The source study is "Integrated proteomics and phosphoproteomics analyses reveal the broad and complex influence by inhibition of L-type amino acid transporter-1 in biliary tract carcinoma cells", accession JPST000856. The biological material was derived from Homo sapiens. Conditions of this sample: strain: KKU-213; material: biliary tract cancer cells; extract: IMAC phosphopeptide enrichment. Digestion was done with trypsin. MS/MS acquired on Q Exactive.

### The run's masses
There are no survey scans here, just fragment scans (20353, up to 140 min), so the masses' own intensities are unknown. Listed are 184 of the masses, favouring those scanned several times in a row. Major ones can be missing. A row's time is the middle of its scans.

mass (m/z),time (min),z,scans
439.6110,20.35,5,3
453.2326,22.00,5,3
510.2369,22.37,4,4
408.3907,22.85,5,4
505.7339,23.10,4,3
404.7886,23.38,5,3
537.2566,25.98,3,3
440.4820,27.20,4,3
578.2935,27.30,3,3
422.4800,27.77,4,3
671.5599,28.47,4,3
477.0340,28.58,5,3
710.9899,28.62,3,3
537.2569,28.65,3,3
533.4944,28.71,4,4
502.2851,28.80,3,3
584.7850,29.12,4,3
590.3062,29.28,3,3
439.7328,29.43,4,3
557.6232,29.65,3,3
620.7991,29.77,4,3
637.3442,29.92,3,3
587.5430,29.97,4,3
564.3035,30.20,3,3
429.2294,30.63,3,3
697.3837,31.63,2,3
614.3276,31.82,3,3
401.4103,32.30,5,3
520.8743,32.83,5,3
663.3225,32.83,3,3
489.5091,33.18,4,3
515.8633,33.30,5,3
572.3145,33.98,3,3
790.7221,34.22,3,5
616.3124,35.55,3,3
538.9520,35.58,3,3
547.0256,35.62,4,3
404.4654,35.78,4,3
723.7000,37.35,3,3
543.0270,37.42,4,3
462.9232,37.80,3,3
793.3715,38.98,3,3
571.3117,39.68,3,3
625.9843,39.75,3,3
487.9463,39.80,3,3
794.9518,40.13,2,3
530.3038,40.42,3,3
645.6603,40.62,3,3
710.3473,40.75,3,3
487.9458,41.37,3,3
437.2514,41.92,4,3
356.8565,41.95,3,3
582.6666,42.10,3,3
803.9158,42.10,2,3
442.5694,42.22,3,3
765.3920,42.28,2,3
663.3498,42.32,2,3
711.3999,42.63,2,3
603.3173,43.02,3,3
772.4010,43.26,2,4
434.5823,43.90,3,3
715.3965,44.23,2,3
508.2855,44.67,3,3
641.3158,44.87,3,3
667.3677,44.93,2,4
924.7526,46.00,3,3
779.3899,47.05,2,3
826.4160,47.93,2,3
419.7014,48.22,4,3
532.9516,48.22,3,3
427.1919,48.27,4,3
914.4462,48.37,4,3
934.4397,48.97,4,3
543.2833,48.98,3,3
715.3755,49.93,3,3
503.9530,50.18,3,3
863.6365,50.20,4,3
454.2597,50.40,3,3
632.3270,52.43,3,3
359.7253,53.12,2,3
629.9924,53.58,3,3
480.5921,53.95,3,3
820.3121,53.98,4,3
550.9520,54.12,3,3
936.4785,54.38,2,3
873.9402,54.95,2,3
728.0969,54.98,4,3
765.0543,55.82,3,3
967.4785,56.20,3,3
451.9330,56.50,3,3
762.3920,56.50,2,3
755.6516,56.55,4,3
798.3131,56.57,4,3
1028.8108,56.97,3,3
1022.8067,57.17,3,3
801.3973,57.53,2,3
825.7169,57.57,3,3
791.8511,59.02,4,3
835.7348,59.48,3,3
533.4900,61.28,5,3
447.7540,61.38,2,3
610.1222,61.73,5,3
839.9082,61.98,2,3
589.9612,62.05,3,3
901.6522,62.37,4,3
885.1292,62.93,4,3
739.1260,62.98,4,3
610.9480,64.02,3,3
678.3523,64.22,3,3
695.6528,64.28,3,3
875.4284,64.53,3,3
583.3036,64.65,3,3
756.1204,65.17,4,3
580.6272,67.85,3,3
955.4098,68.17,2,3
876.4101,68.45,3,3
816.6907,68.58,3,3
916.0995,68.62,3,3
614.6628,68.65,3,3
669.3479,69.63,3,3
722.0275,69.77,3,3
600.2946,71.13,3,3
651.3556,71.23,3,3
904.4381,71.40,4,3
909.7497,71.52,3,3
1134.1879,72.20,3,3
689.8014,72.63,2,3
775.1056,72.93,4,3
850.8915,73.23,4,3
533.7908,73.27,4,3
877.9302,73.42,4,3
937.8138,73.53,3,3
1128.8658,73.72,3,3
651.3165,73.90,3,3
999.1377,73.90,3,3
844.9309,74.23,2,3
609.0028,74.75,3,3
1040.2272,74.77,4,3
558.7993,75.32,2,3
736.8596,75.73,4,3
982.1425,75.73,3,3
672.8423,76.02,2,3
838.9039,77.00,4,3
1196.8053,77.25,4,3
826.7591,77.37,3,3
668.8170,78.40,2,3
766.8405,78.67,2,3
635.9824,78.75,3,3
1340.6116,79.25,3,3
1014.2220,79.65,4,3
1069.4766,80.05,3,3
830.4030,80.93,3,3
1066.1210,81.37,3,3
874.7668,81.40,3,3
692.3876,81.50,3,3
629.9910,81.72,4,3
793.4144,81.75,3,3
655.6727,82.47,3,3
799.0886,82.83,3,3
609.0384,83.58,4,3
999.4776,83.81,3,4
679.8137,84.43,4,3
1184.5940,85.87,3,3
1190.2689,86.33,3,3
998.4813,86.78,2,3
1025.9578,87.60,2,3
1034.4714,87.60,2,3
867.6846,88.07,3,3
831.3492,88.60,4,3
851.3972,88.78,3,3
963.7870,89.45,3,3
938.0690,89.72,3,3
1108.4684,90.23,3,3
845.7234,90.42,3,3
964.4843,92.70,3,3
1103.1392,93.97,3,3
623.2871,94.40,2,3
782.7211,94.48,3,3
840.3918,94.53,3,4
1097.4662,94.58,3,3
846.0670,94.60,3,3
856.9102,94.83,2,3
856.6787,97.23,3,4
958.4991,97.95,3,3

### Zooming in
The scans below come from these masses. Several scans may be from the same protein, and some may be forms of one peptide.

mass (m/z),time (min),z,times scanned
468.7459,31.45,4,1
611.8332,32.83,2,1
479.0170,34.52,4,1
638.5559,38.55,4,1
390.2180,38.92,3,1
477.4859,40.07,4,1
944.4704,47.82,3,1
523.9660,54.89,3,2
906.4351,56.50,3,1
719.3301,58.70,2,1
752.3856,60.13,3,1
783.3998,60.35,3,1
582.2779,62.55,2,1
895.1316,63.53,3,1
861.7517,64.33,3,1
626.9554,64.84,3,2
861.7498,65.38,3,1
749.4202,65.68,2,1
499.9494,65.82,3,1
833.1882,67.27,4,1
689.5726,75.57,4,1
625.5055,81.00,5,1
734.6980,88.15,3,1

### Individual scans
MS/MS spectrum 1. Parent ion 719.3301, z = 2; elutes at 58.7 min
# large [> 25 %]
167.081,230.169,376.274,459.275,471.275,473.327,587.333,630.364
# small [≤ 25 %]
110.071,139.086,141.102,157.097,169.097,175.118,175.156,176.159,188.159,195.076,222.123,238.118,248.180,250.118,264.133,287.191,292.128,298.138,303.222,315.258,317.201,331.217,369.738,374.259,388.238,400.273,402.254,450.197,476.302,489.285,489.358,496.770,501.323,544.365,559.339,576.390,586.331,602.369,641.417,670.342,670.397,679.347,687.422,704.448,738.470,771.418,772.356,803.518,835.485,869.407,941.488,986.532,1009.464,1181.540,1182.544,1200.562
Candidate: (tmt)-SAAQVS(ph)SS(ph)RR
Estimated confidence: 0.20
Also possible: (tmt)-SAAQVSS(ph)S(ph)RR (0.15)
Protein: Probable E3 ubiquitin-protein ligase IRF2BPL (IRF2BPL, Q9H1B7), if the peptide is right
Ions assigned for the first candidate: 175.118 (y1); 230.169 (tag ion); 317.201 (b1); 331.217 (y2); 388.238 (b2); 459.275 (b3); 559.339 (a4); 587.333 (b4); 670.342 (p-H3PO4(2+))

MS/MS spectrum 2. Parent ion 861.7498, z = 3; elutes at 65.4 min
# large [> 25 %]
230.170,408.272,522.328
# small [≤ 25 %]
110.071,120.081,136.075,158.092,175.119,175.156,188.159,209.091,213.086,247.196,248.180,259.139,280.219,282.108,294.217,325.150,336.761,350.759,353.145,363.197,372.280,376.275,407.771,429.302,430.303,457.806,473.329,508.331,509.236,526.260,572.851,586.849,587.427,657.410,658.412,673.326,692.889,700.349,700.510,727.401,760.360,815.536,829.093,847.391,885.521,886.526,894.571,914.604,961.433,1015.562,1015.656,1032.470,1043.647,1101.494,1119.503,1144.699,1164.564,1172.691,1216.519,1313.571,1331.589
Candidate: (tmt)-K(tmt)LDVEEPDS(ph)ANSSFYSTR
Estimated confidence: 0.99
Protein: Nuclear mitotic apparatus protein 1 (NUMA1, Q14980)
Ions assigned: 120.081 (Imm-F); 136.075 (Imm-Y); 158.092 (y1-NH3); 175.119 (y1); 213.086 (int. PD); 230.170 (tag ion); 259.139 (y2-NH3); 294.217 (b1(2+)); 350.759 (b2(2+)); 363.197 (y3); 408.272 (b3(2+)); 457.806 (b4(2+)); 509.236 (y4-NH3); 522.328 (b5(2+)); 526.260 (y4); 586.849 (b6(2+)); 587.427 (b1); 673.326 (y5); 692.889 (b8(2+)); 700.510 (b2); 727.401 (b9-H3PO4(2+)); 760.360 (y6); 815.536 (b3); 829.093 (p-H3PO4(3+)); 847.391 (y7); 914.604 (b4); 961.433 (y8); 1015.656 (a5); 1032.470 (y9); 1043.647 (b5); 1101.494 (y10-H3PO4); 1144.699 (a6); 1172.691 (b6); 1216.519 (y11-H3PO4); 1313.571 (y12-H3PO4)

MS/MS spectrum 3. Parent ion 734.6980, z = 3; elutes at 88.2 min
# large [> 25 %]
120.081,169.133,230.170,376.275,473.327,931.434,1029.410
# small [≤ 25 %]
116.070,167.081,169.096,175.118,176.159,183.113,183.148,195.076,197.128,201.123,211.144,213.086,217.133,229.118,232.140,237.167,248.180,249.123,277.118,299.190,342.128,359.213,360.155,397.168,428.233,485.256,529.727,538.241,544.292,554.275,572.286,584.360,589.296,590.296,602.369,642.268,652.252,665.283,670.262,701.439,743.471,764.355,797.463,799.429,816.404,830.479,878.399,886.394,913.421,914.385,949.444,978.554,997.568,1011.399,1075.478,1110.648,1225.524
Candidate: (tmt)-ES(ph)GSPFDPVFEVEPK(tmt)
Estimated confidence: 0.95
Protein: Activity-dependent neuroprotector homeobox protein (ADNP, Q9H2P0)
Ions assigned: 120.081 (Imm-F); 169.133 (int. PV-CO); 197.128 (int. PV); 201.123 (int. EV-CO); 213.086 (int. DP); 229.118 (int. EV); 230.170 (tag ion); 237.167 (y2(2+)); 249.123 (int. FE-CO); 277.118 (int. FE); 359.213 (b1); 360.155 (int. PFD); 376.275 (y1); 428.233 (b2-H3PO4); 473.327 (y2); 485.256 (b3-H3PO4); 572.286 (b4-H3PO4); 584.360 (y3-H2O); 602.369 (y3); 642.268 (a4); 652.252 (b4-H2O); 670.262 (b4); 701.439 (y4); 816.404 (b6-H3PO4); 830.479 (y5); 886.394 (a6); 914.385 (b6); 931.434 (b7-H3PO4); 1011.399 (b7-H2O); 1029.410 (b7); 1225.524 (b9)

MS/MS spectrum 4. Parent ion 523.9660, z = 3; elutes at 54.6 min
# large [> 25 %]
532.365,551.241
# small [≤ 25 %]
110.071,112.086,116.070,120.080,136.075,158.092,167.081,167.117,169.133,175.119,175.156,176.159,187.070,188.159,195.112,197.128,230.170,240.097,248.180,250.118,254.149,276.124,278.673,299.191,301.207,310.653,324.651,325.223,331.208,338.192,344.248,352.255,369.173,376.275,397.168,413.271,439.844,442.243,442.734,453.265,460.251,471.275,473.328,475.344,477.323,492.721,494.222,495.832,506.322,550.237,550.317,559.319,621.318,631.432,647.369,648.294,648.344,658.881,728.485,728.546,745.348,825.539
Candidate: (tmt)-S(ph)PGPPPPVGVK(tmt)
Estimated confidence: 0.99
Protein: Probable E3 ubiquitin-protein ligase IRF2BPL (IRF2BPL, Q9H1B7)
Ions assigned: 167.117 (int. PP-CO); 169.133 (int. PV-CO); 195.112 (int. PP); 197.128 (int. PV); 230.170 (tag ion); 254.149 (int. PVG); 369.173 (a1); 376.275 (y1); 397.168 (b1); 413.271 (y6(2+)); 453.265 (b3-H3PO4); 475.344 (y2); 494.222 (b2); 532.365 (y3); 550.317 (b4-H3PO4); 551.241 (b3); 631.432 (y4); 647.369 (b5-H3PO4); 648.294 (b4); 728.485 (y5); 745.348 (b5); 825.539 (y6)

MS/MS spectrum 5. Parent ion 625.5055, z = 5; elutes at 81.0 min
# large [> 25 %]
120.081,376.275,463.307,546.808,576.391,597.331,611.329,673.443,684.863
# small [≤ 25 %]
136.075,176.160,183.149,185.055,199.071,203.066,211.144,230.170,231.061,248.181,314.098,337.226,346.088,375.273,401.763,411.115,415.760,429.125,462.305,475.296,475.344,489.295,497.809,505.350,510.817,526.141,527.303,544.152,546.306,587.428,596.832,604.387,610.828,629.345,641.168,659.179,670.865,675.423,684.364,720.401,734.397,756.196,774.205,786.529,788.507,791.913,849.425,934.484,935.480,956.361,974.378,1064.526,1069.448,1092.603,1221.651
Candidate: (tmt)-K(tmt)GGEFDEFVNDDT(ph)DDDLPISK(tmt)
Estimated confidence: 0.99
Protein: RNA polymerase-associated protein CTR9 homolog (CTR9, Q6PD62)
Ions assigned: 120.081 (Imm-F); 183.149 (int. LP-CO); 203.066 (int. DD-CO); 211.144 (int. LP); 230.170 (tag ion); 231.061 (int. DD); 337.226 (y4(2+)); 346.088 (int. DDD); 376.275 (y1); 415.760 (b4(2+)); 463.307 (y2); 489.295 (b5(2+)); 546.808 (b6(2+)); 576.391 (y3); 587.428 (b1); 611.329 (b7(2+)); 673.443 (y4); 684.863 (b8(2+)); 734.397 (b9(2+)); 786.529 (y5); 1092.603 (b6); 1221.651 (b7)

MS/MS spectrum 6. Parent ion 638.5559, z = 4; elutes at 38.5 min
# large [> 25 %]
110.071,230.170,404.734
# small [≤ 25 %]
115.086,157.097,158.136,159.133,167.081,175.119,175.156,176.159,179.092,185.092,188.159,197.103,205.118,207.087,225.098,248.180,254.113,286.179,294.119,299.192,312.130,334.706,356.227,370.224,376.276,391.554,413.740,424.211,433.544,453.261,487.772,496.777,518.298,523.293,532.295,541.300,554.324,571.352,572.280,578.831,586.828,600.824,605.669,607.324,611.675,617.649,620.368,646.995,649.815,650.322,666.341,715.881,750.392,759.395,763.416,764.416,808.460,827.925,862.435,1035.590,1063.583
Candidate: (tmt)-RGQPAS(ph)PSAHMVSHSHSPSVVS
Estimated confidence: 0.98
Protein: Transcription cofactor vestigial-like protein 4 (VGLL4, Q14135)
Ions assigned: 110.071 (Imm-H); 157.097 (int. PS-CO); 167.081 (int. PS-H2O); 185.092 (int. PS); 197.103 (int. SH-CO); 205.118 (y2); 207.087 (int. SH-H2O); 225.098 (int. SH); 230.170 (tag ion); 286.179 (b3(2+)); 294.119 (int. SHS-H2O); 312.130 (int. SHS); 334.706 (b4(2+)); 370.224 (b5(2+)); 404.734 (b6-H3PO4(2+)); 433.544 (b10(3+)); 453.261 (b7-H3PO4(2+)); 496.777 (b8-H3PO4(2+)); 532.295 (b9-H3PO4(2+)); 554.324 (b3-NH3); 571.352 (b3); 572.280 (b9-H2O(2+)); 600.824 (b10-H3PO4(2+)); 649.815 (b10(2+)); 650.322 (b10(2+)+i); 666.341 (b11-H3PO4(2+)); 715.881 (b12-H3PO4(2+)); 759.395 (b13-H3PO4(2+)); 808.460 (b6-H3PO4); 827.925 (b14-H3PO4(2+)); 1063.583 (b9-H3PO4)

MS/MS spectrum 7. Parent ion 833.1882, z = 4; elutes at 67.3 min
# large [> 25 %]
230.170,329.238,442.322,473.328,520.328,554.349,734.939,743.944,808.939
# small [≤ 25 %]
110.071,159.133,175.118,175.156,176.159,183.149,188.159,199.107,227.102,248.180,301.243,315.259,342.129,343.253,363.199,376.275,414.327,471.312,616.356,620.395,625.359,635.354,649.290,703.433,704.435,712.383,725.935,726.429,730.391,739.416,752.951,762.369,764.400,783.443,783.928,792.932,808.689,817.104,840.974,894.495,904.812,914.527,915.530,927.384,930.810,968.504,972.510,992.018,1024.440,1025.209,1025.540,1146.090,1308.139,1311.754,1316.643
Candidate: (tmt)-VIPEDAS(ph)ESEEK(tmt)LDQK(tmt)EDGSK(tmt)
Estimated confidence: 0.60
Also possible: (tmt)-VIPEDASES(ph)EEK(tmt)LDQK(tmt)EDGSK(tmt) (0.30)
Protein: Activity-dependent neuroprotector homeobox protein (ADNP, Q9H2P0)
Ions assigned for the first candidate: 230.170 (tag ion); 301.243 (a1); 329.238 (b1); 342.129 (int. PED); 376.275 (y1); 414.327 (a2); 442.322 (b2); 520.328 (y3); 616.356 (y7-H2O(2+)); 625.359 (y7(2+)); 635.354 (y4); 730.391 (int. DQK(tmt)E); 739.416 (y9(2+)); 764.400 (y5); 783.443 (b5); 808.689 (p-H3PO4(4+)); 808.939 (p-H3PO4(4+)+i); 992.018 (b14-H3PO4(2+))

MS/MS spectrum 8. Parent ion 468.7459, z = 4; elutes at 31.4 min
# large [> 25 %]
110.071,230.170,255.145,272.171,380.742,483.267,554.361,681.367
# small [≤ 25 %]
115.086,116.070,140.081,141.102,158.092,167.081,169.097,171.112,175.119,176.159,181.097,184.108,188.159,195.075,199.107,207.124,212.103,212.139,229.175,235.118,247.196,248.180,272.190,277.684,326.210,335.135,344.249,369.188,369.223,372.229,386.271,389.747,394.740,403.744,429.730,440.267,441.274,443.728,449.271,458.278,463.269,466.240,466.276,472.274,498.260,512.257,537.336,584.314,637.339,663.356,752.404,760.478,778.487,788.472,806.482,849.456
Candidate: (tmt)-RVS(ph)PHHPAPTPNPR
Estimated confidence: 0.99
Protein: Runt-related transcription factor 1 (RUNX1, Q01196)
Ions assigned: 110.071 (Imm-H); 141.102 (int. PA-CO); 158.092 (y1-NH3); 169.097 (int. PA); 171.112 (int. PT-CO); 175.119 (y1); 181.097 (int. PT-H2O); 184.108 (int. PN-CO); 199.107 (int. PT); 207.124 (int. PH-CO); 212.103 (int. PN); 230.170 (tag ion); 235.118 (int. PH); 255.145 (y2-NH3); 272.171 (y2); 277.684 (b3-H3PO4(2+)); 326.210 (b4-H3PO4(2+)); 369.188 (y3-NH3); 386.271 (b1); 394.740 (b5-H3PO4(2+)); 443.728 (b5(2+)); 463.269 (b6-H3PO4(2+)); 466.240 (y4-NH3); 483.267 (y4); 512.257 (b6(2+)); 554.361 (b3-H3PO4); 584.314 (y5); 663.356 (y6-H2O); 681.367 (y6); 752.404 (y7); 788.472 (b5-H3PO4); 849.456 (y8)

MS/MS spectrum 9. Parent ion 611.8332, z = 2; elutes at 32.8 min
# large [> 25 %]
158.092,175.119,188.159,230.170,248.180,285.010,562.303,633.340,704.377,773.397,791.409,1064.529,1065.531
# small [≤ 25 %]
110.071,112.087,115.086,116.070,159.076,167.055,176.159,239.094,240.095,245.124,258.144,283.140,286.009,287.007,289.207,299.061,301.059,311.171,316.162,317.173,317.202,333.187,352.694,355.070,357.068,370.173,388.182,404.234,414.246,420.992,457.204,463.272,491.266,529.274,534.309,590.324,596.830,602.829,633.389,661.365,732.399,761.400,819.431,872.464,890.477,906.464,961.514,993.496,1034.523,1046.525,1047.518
Candidate: (tmt)-SSSAAASVASR
Estimated confidence: 0.99
Protein: Probable E3 ubiquitin-protein ligase IRF2BPL (IRF2BPL, Q9H1B7)
Ions assigned: 112.087 (Imm-R-NH3); 158.092 (y1-NH3); 159.076 (int. SA); 175.119 (y1); 230.170 (tag ion); 245.124 (y2-NH3); 258.144 (int. ASV); 289.207 (a1); 316.162 (y3-NH3); 317.202 (b1); 333.187 (y3); 404.234 (b2); 414.246 (y4-H2O); 463.272 (a3); 491.266 (b3); 534.309 (a4); 562.303 (b4); 590.324 (y6); 602.829 (p-H2O(2+)); 633.340 (b5); 661.365 (y7); 704.377 (b6); 732.399 (y8); 773.397 (b7-H2O); 791.409 (b7); 819.431 (y9); 872.464 (b8-H2O); 890.477 (b8); 906.464 (y10); 961.514 (b9)

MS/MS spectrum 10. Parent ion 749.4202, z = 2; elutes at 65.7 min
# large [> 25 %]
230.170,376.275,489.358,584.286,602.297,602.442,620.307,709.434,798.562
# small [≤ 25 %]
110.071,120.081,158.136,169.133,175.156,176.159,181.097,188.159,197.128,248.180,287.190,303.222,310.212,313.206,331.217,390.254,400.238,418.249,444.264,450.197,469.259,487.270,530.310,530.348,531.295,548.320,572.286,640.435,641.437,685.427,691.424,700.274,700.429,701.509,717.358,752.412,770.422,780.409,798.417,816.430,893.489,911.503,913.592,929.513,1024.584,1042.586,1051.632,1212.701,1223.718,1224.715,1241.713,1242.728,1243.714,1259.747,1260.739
Candidate: (tmt)-TSS(ph)DPVLLK(tmt)
Estimated confidence: 0.98
Protein: SH2 domain-containing protein 3A (SH2D3A, Q9BRG2)
Ions assigned: 169.133 (int. PV-CO); 197.128 (int. PV); 230.170 (tag ion); 303.222 (a1); 310.212 (int. PVL); 331.217 (b1); 376.275 (y1); 390.254 (a2); 400.238 (b2-H2O); 418.249 (b2); 487.270 (b3-H3PO4); 489.358 (y2); 602.297 (b4-H3PO4); 602.442 (y3); 700.274 (b4); 700.429 (p-H3PO4(2+)); 701.509 (y4); 798.417 (b6-H3PO4); 798.562 (y5); 911.503 (b7-H3PO4); 913.592 (y6); 1024.584 (b8-H3PO4)

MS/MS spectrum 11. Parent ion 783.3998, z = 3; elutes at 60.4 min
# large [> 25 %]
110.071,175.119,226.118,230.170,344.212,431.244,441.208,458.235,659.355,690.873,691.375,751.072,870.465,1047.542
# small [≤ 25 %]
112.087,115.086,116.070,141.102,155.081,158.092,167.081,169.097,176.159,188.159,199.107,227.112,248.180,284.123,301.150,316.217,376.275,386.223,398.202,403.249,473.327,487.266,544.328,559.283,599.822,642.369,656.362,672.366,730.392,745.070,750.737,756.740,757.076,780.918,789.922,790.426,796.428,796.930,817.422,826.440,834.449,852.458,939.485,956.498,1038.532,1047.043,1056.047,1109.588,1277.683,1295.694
Candidate: (tmt)-NSLDASRPAGLS(ph)PTLTPGER
Estimated confidence: 0.99
Protein: Transcription cofactor vestigial-like protein 4 (VGLL4, Q14135)
Ions assigned: 112.087 (Imm-R-NH3); 141.102 (int. PA-CO); 155.081 (int. PG); 158.092 (y1-NH3); 169.097 (int. PA); 175.119 (y1); 199.107 (int. PT); 226.118 (int. PAG); 230.170 (tag ion); 284.123 (int. PGE); 316.217 (a1); 344.212 (b1); 403.249 (a2); 431.244 (b2); 441.208 (y4-NH3); 458.235 (y4); 487.266 (b7(2+)); 544.328 (b3); 559.283 (y5); 599.822 (b10(2+)); 656.362 (b11(2+)); 659.355 (b4); 672.366 (y6); 690.873 (b12-H3PO4(2+)); 691.375 (b12-H3PO4(2+)+i); 730.392 (b5); 750.737 (p-H3PO4(3+)); 751.072 (p-H3PO4(3+)+i); 789.922 (b14-H3PO4(2+)); 790.426 (b14-H3PO4(2+)+i); 796.428 (y16-H3PO4(2+)); 796.930 (y16-H3PO4(2+)+i); 817.422 (b6); 852.458 (y8-H2O); 870.465 (y8); 939.485 (y9-H3PO4); 956.498 (b7-NH3); 1109.588 (y11-H3PO4); 1277.683 (y13-H3PO4)

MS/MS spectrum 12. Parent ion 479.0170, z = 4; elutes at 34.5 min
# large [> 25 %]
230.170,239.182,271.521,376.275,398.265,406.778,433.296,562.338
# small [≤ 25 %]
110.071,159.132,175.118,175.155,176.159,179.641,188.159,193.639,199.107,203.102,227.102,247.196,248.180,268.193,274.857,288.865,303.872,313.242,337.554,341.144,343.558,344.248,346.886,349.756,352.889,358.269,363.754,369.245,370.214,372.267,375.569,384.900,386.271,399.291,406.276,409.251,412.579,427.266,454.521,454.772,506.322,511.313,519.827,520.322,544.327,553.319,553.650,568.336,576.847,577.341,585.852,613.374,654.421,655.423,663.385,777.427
Candidate: (tmt)-RK(tmt)S(ph)PENTEGK(tmt)
Estimated confidence: 0.99
Protein: High mobility group nucleosome-binding domain-containing protein 3 (HMGN3, Q15651)
Ions assigned: 193.639 (b1(2+)); 230.170 (tag ion); 341.144 (int. PEN); 363.754 (b2-NH3(2+)); 372.267 (b2(2+)); 376.275 (y1); 386.271 (b1); 406.778 (b3-H3PO4(2+)); 433.296 (y2); 454.521 (p-H3PO4(4+)); 454.772 (p-H3PO4(4+)+i); 519.827 (b5-H3PO4(2+)); 544.327 (y3-H2O); 562.338 (y3); 576.847 (b6-H3PO4(2+)); 663.385 (y4); 777.427 (y5)

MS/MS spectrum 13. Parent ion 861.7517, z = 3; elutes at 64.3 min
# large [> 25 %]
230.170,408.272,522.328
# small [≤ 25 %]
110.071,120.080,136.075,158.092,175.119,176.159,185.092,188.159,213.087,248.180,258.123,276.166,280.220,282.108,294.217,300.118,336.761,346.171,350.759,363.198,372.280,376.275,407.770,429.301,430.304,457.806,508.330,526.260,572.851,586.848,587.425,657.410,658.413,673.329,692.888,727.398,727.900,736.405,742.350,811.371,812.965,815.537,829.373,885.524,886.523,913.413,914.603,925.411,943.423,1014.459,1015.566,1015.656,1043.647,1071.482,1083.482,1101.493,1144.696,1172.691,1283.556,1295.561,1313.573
Same precursor as scan 2. A modification may sit on another residue here, which would move the fragments between the two sites. Shared peaks include that scan's b5(2+), b6, b6(2+), b8(2+), y1, y3, y4 and y5.
Candidate: (tmt)-K(tmt)LDVEEPDSANSS(ph)FYSTR
Estimated confidence: 0.80
Also possible: (tmt)-K(tmt)LDVEEPDSANS(ph)SFYSTR (0.20)
Protein: Nuclear mitotic apparatus protein 1 (NUMA1, Q14980)
Ions assigned for the first candidate: 120.080 (Imm-F); 136.075 (Imm-Y); 158.092 (y1-NH3); 175.119 (y1); 185.092 (int. PD-CO); 213.087 (int. PD); 230.170 (tag ion); 276.166 (y2); 282.108 (int. PDS-H2O); 294.217 (b1(2+)); 300.118 (int. PDS); 346.171 (y3-NH3); 350.759 (b2(2+)); 363.198 (y3); 408.272 (b3(2+)); 457.806 (b4(2+)); 522.328 (b5(2+)); 526.260 (y4); 586.848 (b6(2+)); 587.425 (b1); 673.329 (y5); 692.888 (b8(2+)); 727.398 (b9-H2O(2+)); 727.900 (b9-H2O(2+)+i); 736.405 (b9(2+)); 742.350 (y6-H3PO4); 815.537 (b3); 914.603 (b4); 943.423 (y8-H3PO4); 1014.459 (y9-H3PO4); 1015.656 (a5); 1043.647 (b5); 1101.493 (y10-H3PO4); 1144.696 (a6); 1172.691 (b6); 1313.573 (y12-H3PO4)

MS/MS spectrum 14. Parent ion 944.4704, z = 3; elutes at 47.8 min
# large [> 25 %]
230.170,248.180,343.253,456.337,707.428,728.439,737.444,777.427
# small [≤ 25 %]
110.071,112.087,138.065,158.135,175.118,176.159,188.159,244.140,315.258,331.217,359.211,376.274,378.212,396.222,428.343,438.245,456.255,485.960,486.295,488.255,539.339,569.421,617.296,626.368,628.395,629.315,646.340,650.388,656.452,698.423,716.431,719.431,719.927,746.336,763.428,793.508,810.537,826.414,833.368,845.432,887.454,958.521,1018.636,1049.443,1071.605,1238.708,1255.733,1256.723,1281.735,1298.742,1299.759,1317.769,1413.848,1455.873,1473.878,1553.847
Candidate: not identified

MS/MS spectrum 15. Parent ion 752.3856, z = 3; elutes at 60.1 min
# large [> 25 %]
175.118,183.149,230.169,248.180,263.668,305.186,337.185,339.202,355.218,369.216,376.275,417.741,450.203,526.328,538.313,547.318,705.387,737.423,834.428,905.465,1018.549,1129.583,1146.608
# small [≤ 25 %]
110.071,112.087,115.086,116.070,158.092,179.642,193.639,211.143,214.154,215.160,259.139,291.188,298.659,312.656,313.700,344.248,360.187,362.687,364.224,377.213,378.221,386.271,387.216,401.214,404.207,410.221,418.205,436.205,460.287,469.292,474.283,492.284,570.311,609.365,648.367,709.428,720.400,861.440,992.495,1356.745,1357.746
Candidate: (tmt)-RAS(ph)M(ox)QPIQIAEGTGITTR
Estimated confidence: 0.99
Protein: Nuclear mitotic apparatus protein 1 (NUMA1, Q14980)
Ions assigned: 112.087 (Imm-R-NH3); 158.092 (y1-NH3); 175.118 (y1); 183.149 (int. PI-CO); 193.639 (b1(2+)); 211.143 (int. PI); 230.169 (tag ion); 259.139 (y2-NH3); 263.668 (b3-H3PO4(2+)); 312.656 (b3(2+)); 337.185 (b4-H3PO4(2+)); 339.202 (int. QPI); 360.187 (y3-NH3); 377.213 (y3); 386.271 (b1); 401.214 (b5-H3PO4(2+)); 450.203 (b5(2+)); 526.328 (b3-H3PO4); 547.318 (y5); 570.311 (b8-H3PO4(2+)); 648.367 (y6); 705.387 (y7); 834.428 (y8); 905.465 (y9); 1018.549 (y10); 1129.583 (y11-NH3); 1146.608 (y11); 1356.745 (y13); 1357.746 (y13+i)

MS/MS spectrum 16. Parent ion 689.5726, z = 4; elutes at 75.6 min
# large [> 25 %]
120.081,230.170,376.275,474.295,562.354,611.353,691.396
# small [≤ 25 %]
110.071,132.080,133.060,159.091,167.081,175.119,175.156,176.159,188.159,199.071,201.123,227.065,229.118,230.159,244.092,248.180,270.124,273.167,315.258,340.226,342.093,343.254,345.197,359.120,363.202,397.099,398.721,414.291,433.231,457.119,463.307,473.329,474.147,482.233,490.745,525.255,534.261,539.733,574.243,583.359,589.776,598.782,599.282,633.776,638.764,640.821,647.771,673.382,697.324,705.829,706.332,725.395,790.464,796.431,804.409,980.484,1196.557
Candidate: (tmt)-LMHNAS(ph)DSEVDQDDVVEWK(tmt)
Estimated confidence: 0.99
Protein: Activity-dependent neuroprotector homeobox protein (ADNP, Q9H2P0)
Ions assigned: 110.071 (Imm-H); 159.091 (Imm-W); 201.123 (int. EV-CO); 229.118 (int. EV); 230.170 (tag ion); 244.092 (int. DQ); 273.167 (y2-NH3(2+)); 315.258 (a1); 343.254 (b1); 359.120 (int. DQD); 363.202 (b4(2+)); 376.275 (y1); 398.721 (b5(2+)); 433.231 (b6-H3PO4(2+)); 474.147 (int. DQDD); 474.295 (b2); 490.745 (b7-H3PO4(2+)); 534.261 (b8-H3PO4(2+)); 539.733 (b7(2+)); 562.354 (y2); 574.243 (b8-H2O(2+)); 583.359 (a3); 598.782 (b9-H3PO4(2+)); 599.282 (b9-H3PO4(2+)+i); 611.353 (b3); 638.764 (b9-H2O(2+)); 647.771 (b9(2+)); 673.382 (y3-H2O); 691.396 (y3); 705.829 (b11-H3PO4(2+)); 706.332 (b11-H3PO4(2+)+i); 725.395 (b4); 790.464 (y4); 796.431 (b5); 980.484 (b7-H3PO4); 1196.557 (b9-H3PO4)

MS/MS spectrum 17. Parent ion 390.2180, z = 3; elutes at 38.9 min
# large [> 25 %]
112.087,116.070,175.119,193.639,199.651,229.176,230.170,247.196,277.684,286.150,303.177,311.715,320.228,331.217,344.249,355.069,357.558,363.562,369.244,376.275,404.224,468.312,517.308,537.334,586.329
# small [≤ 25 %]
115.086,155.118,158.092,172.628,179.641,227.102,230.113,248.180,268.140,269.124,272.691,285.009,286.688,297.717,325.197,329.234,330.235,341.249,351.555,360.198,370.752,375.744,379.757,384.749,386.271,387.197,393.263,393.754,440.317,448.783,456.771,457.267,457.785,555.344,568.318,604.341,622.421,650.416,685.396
Candidate: (tmt)-RVS(ph)LTQR
Estimated confidence: 0.99
Protein: Protein phosphatase 1 regulatory subunit 16A (PPP1R16A, Q96I34)
Ions assigned: 112.087 (Imm-R-NH3); 158.092 (y1-NH3); 175.119 (y1); 193.639 (b1(2+)); 230.170 (tag ion); 277.684 (b3-H3PO4(2+)); 286.150 (y2-NH3); 303.177 (y2); 357.558 (p-H3PO4(3+)); 384.749 (b5-H3PO4(2+)); 386.271 (b1); 387.197 (y3-NH3); 404.224 (y3); 448.783 (b6-H3PO4(2+)); 468.312 (b2-NH3); 517.308 (y4); 586.329 (y5-H3PO4); 685.396 (y6-H3PO4)

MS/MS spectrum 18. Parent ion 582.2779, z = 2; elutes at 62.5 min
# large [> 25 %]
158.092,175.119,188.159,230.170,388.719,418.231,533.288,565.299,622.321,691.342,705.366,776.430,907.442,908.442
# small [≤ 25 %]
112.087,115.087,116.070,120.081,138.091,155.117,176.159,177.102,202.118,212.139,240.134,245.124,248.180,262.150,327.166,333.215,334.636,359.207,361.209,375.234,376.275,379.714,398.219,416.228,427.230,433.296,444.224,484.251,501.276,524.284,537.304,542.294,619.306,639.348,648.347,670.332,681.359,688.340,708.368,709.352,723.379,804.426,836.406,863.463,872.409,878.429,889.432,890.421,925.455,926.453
Candidate: (tmt)-MGFGS(ph)ISR
Estimated confidence: 0.98
Protein: Kazrin (KAZN, Q674X7)
Ions assigned: 112.087 (Imm-R-NH3); 120.081 (Imm-F); 158.092 (y1-NH3); 175.119 (y1); 230.170 (tag ion); 245.124 (y2-NH3); 262.150 (y2); 333.215 (a1); 361.209 (b1); 375.234 (y3); 418.231 (b2); 501.276 (y5-H3PO4); 533.288 (p-H3PO4(2+)); 537.304 (a3); 565.299 (b3); 622.321 (b4); 648.347 (y6-H3PO4); 691.342 (b5-H3PO4); 705.366 (y7-H3PO4); 804.426 (b6-H3PO4)

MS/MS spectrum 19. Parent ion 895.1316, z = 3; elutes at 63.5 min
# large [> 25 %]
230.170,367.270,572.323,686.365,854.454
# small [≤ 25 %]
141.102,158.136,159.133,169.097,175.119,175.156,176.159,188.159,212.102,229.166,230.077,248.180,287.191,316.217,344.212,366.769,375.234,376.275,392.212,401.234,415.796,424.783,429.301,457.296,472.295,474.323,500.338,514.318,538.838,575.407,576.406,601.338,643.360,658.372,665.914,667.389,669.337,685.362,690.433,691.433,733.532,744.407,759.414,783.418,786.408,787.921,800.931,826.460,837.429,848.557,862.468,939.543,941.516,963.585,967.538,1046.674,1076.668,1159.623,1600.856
Candidate: (tmt)-GGIDNPAITS(ph)DQELDDK(tmt)K(tmt)
Estimated confidence: 0.90
Also possible: (tmt)-GGIDNPAIT(ph)SDQELDDK(tmt)K(tmt) (0.10)
Protein: Rho GTPase-activating protein 5 (ARHGAP5, Q13017)
Ions assigned for the first candidate: 141.102 (int. PA-CO); 169.097 (int. PA); 212.102 (int. NP); 230.077 (int. DN); 230.170 (tag ion); 287.191 (b1); 316.217 (a2); 344.212 (b2); 367.270 (y2(2+)); 376.275 (y1); 424.783 (y3(2+)); 429.301 (a3); 457.296 (b3); 538.838 (y5(2+)); 572.323 (b4); 658.372 (a5); 667.389 (y7(2+)); 669.337 (b5-NH3); 686.365 (b5); 733.532 (y2); 759.414 (y9-H3PO4(2+)); 783.418 (b6); 826.460 (a7); 837.429 (b7-NH3); 848.557 (y3); 854.454 (b7); 862.468 (p-H3PO4(3+)); 939.543 (a8); 963.585 (y4); 967.538 (b8); 1076.668 (y5)

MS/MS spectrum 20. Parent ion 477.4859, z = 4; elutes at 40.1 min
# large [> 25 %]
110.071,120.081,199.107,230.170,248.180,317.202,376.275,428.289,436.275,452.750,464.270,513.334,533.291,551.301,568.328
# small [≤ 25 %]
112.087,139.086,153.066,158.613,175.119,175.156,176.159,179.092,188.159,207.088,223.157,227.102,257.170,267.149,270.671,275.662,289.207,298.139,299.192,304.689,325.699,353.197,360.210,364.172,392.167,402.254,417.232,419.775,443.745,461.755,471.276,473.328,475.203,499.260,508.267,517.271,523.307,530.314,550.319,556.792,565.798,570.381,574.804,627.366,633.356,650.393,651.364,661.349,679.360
Candidate: (tmt)-SFSQPEAGGS(ph)HHK(tmt)
Estimated confidence: 0.99
Protein: Heterogeneous nuclear ribonucleoprotein L-like (HNRNPLL, Q8WVV9)
Ions assigned: 110.071 (Imm-H); 120.081 (Imm-F); 199.107 (int. PE-CO); 227.102 (int. PE); 230.170 (tag ion); 257.170 (y2(2+)); 289.207 (a1); 298.139 (int. PEA); 317.202 (b1); 325.699 (y3(2+)); 360.210 (y4-H3PO4(2+)); 376.275 (y1); 417.232 (y6-H3PO4(2+)); 436.275 (a2); 452.750 (y7-H3PO4(2+)); 464.270 (b2); 513.334 (y2); 517.271 (y8-H3PO4(2+)); 523.307 (a3); 533.291 (b3-H2O); 551.301 (b3); 565.798 (y9-H3PO4(2+)); 650.393 (y3); 651.364 (a4); 661.349 (b4-H2O); 679.360 (b4)

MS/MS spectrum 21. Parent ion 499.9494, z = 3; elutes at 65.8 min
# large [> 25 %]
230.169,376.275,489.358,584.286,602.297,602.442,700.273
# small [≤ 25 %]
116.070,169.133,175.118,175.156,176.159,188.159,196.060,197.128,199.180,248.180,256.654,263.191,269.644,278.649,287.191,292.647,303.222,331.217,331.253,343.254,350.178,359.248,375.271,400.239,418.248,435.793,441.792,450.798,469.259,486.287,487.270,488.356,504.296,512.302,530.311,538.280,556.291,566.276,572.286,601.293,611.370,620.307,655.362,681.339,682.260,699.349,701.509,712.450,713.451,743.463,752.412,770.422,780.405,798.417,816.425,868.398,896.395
The same neutral mass as scan 10, in a different charge state and at about the same time. Recurring here: that scan's b1, b2, b4, y1, y2, y3 and y4.
Candidate: (tmt)-TSS(ph)DPVLLK(tmt)
Estimated confidence: 0.95
Also possible: (tmt)-TS(ph)SDPVLLK(tmt) (0.05)
Protein: SH2 domain-containing protein 3A (SH2D3A, Q9BRG2)
Ions assigned for the first candidate: 169.133 (int. PV-CO); 197.128 (int. PV); 230.169 (tag ion); 303.222 (a1); 331.217 (b1); 359.248 (y1-NH3); 376.275 (y1); 400.239 (b2-H2O); 418.248 (b2); 487.270 (b3-H3PO4); 489.358 (y2); 602.297 (b4-H3PO4); 602.442 (y3); 682.260 (b4-H2O); 699.349 (b5-H3PO4); 700.273 (b4); 701.509 (y4); 798.417 (b6-H3PO4); 868.398 (a6); 896.395 (b6)

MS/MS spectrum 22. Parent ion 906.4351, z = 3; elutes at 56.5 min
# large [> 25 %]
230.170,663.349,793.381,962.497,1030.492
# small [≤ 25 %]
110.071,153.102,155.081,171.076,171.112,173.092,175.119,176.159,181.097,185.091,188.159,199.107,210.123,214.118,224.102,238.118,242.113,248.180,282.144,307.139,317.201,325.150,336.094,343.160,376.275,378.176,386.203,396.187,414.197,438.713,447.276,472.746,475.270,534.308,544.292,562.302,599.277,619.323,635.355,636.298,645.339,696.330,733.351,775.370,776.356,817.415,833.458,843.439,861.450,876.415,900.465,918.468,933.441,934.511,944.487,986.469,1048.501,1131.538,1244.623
Candidate: (tmt)-SGTSTPTTPGSTAITPGT(ph)PPSYSSR
Estimated confidence: 0.95
Protein: Microtubule-associated protein 2 (MAP2, P11137)
Ions assigned: 155.081 (int. PG); 171.112 (int. TP-CO); 173.092 (int. TA); 175.119 (y1); 181.097 (int. TP-H2O); 185.091 (int. PS); 199.107 (int. TP); 224.102 (int. PGS-H2O); 230.170 (tag ion); 242.113 (int. PGS); 282.144 (int. PPS); 317.201 (b1); 336.094 (int. PGT(ph)); 343.160 (int. TPGS); 414.197 (int. PGSTA); 438.713 (y8-H3PO4(2+)); 447.276 (a3); 475.270 (b3); 534.308 (a4); 544.292 (b4-H2O); 562.302 (b4); 599.277 (y5); 635.355 (a5); 645.339 (b5-H2O); 663.349 (b5); 696.330 (y6); 775.370 (y7-H2O); 776.356 (y7-NH3); 793.381 (y7); 833.458 (a7); 843.439 (b7-H2O); 861.450 (b7); 876.415 (y8-H3PO4); 933.441 (y9-H3PO4); 944.487 (b8-H2O); 962.497 (b8); 1030.492 (y10-H3PO4); 1131.538 (y11-H3PO4); 1244.623 (y12-H3PO4)

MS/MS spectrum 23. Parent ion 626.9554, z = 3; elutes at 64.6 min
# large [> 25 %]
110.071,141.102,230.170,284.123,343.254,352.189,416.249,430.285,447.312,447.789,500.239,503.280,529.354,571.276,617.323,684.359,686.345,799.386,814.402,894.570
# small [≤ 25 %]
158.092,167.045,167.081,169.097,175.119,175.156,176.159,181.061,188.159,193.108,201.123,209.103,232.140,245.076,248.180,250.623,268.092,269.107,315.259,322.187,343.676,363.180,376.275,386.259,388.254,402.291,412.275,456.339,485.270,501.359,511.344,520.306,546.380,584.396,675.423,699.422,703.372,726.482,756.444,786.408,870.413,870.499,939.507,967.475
Candidate: (tmt)-WSNS(ph)QPADLAHMGR
Estimated confidence: 0.99
Protein: SH2 domain-containing protein 3A (SH2D3A, Q9BRG2)
Ions assigned: 110.071 (Imm-H); 158.092 (y1-NH3); 175.119 (y1); 230.170 (tag ion); 232.140 (y2); 250.623 (y4(2+)); 284.123 (int. PAD); 322.187 (int. LAH); 363.180 (y3); 388.254 (a1); 416.249 (b1); 485.270 (b2-H2O); 500.239 (y4); 503.280 (b2); 571.276 (y5); 617.323 (b3); 684.359 (y6); 686.345 (b4-H3PO4); 799.386 (y7); 814.402 (b5-H3PO4); 967.475 (y9)

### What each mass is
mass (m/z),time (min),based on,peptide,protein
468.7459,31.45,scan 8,(tmt)-RVS(ph)PHHPAPTPNPR,RUNX1
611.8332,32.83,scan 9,(tmt)-SSSAAASVASR,IRF2BPL
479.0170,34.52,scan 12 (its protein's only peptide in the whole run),(tmt)-RK(tmt)S(ph)PENTEGK(tmt),HMGN3 (rests on one peptide)
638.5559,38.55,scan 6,(tmt)-RGQPAS(ph)PSAHMVSHSHSPSVVS,VGLL4
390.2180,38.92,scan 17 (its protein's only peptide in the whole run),(tmt)-RVS(ph)LTQR,PPP1R16A (rests on one peptide)
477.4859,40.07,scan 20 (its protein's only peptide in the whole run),(tmt)-SFSQPEAGGS(ph)HHK(tmt),HNRNPLL (rests on one peptide)
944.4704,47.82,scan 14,unlabelled,-
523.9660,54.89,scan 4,(tmt)-S(ph)PGPPPPVGVK(tmt),IRF2BPL
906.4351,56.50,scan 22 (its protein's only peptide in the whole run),(tmt)-SGTSTPTTPGSTAITPGT(ph)PPSYSSR,MAP2 (rests on one peptide)
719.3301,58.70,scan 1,(tmt)-SAAQVS(ph)SS(ph)RR (only a guess),"IRF2BPL, if the peptide is right"
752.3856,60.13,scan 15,(tmt)-RAS(ph)M(ox)QPIQIAEGTGITTR,NUMA1
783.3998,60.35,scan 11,(tmt)-NSLDASRPAGLS(ph)PTLTPGER,VGLL4
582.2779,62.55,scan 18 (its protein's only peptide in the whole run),(tmt)-MGFGS(ph)ISR,KAZN (rests on one peptide)
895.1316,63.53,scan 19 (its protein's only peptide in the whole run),(tmt)-GGIDNPAITS(ph)DQELDDK(tmt)K(tmt) (site uncertain),ARHGAP5 (rests on one peptide)
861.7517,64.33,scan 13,(tmt)-K(tmt)LDVEEPDSANSS(ph)FYSTR (site uncertain),NUMA1
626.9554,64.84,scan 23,(tmt)-WSNS(ph)QPADLAHMGR,SH2D3A
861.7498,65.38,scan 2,(tmt)-K(tmt)LDVEEPDS(ph)ANSSFYSTR,NUMA1
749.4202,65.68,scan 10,(tmt)-TSS(ph)DPVLLK(tmt),SH2D3A
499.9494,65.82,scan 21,(tmt)-TSS(ph)DPVLLK(tmt) (site uncertain),SH2D3A
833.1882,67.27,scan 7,(tmt)-VIPEDAS(ph)ESEEK(tmt)LDQK(tmt)EDGSK(tmt) (site uncertain),ADNP
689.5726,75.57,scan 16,(tmt)-LMHNAS(ph)DSEVDQDDVVEWK(tmt),ADNP
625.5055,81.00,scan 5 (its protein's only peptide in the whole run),(tmt)-K(tmt)GGEFDEFVNDDT(ph)DDDLPISK(tmt),CTR9 (rests on one peptide)
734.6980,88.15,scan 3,(tmt)-ES(ph)GSPFDPVFEVEPK(tmt),ADNP

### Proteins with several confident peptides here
- Scans 2, 13 and 15: 2 peptides of Nuclear mitotic apparatus protein 1 (NUMA1, Q14980). These scans cover residues 1822-1839 and 1967-1984 of its 2115 residues.
- Scans 3, 7 and 16: 3 peptides of Activity-dependent neuroprotector homeobox protein (ADNP, Q9H2P0). These scans cover residues 888-902, 915-935 and 948-966 of its 1102 residues.
- Scans 4 and 9: 2 peptides of Probable E3 ubiquitin-protein ligase IRF2BPL (IRF2BPL, Q9H1B7). These scans cover residues 69-79 and 218-228 of its 796 residues. Scan 1 may belong here too.
- Scans 6 and 11: 2 peptides of Transcription cofactor vestigial-like protein 4 (VGLL4, Q14135). These scans cover residues 138-157 and 269-290 of its 290 residues.
- Scans 10, 21 and 23: 2 peptides of SH2 domain-containing protein 3A (SH2D3A, Q9BRG2). These scans cover residues 144-157 and 178-186 of its 576 residues.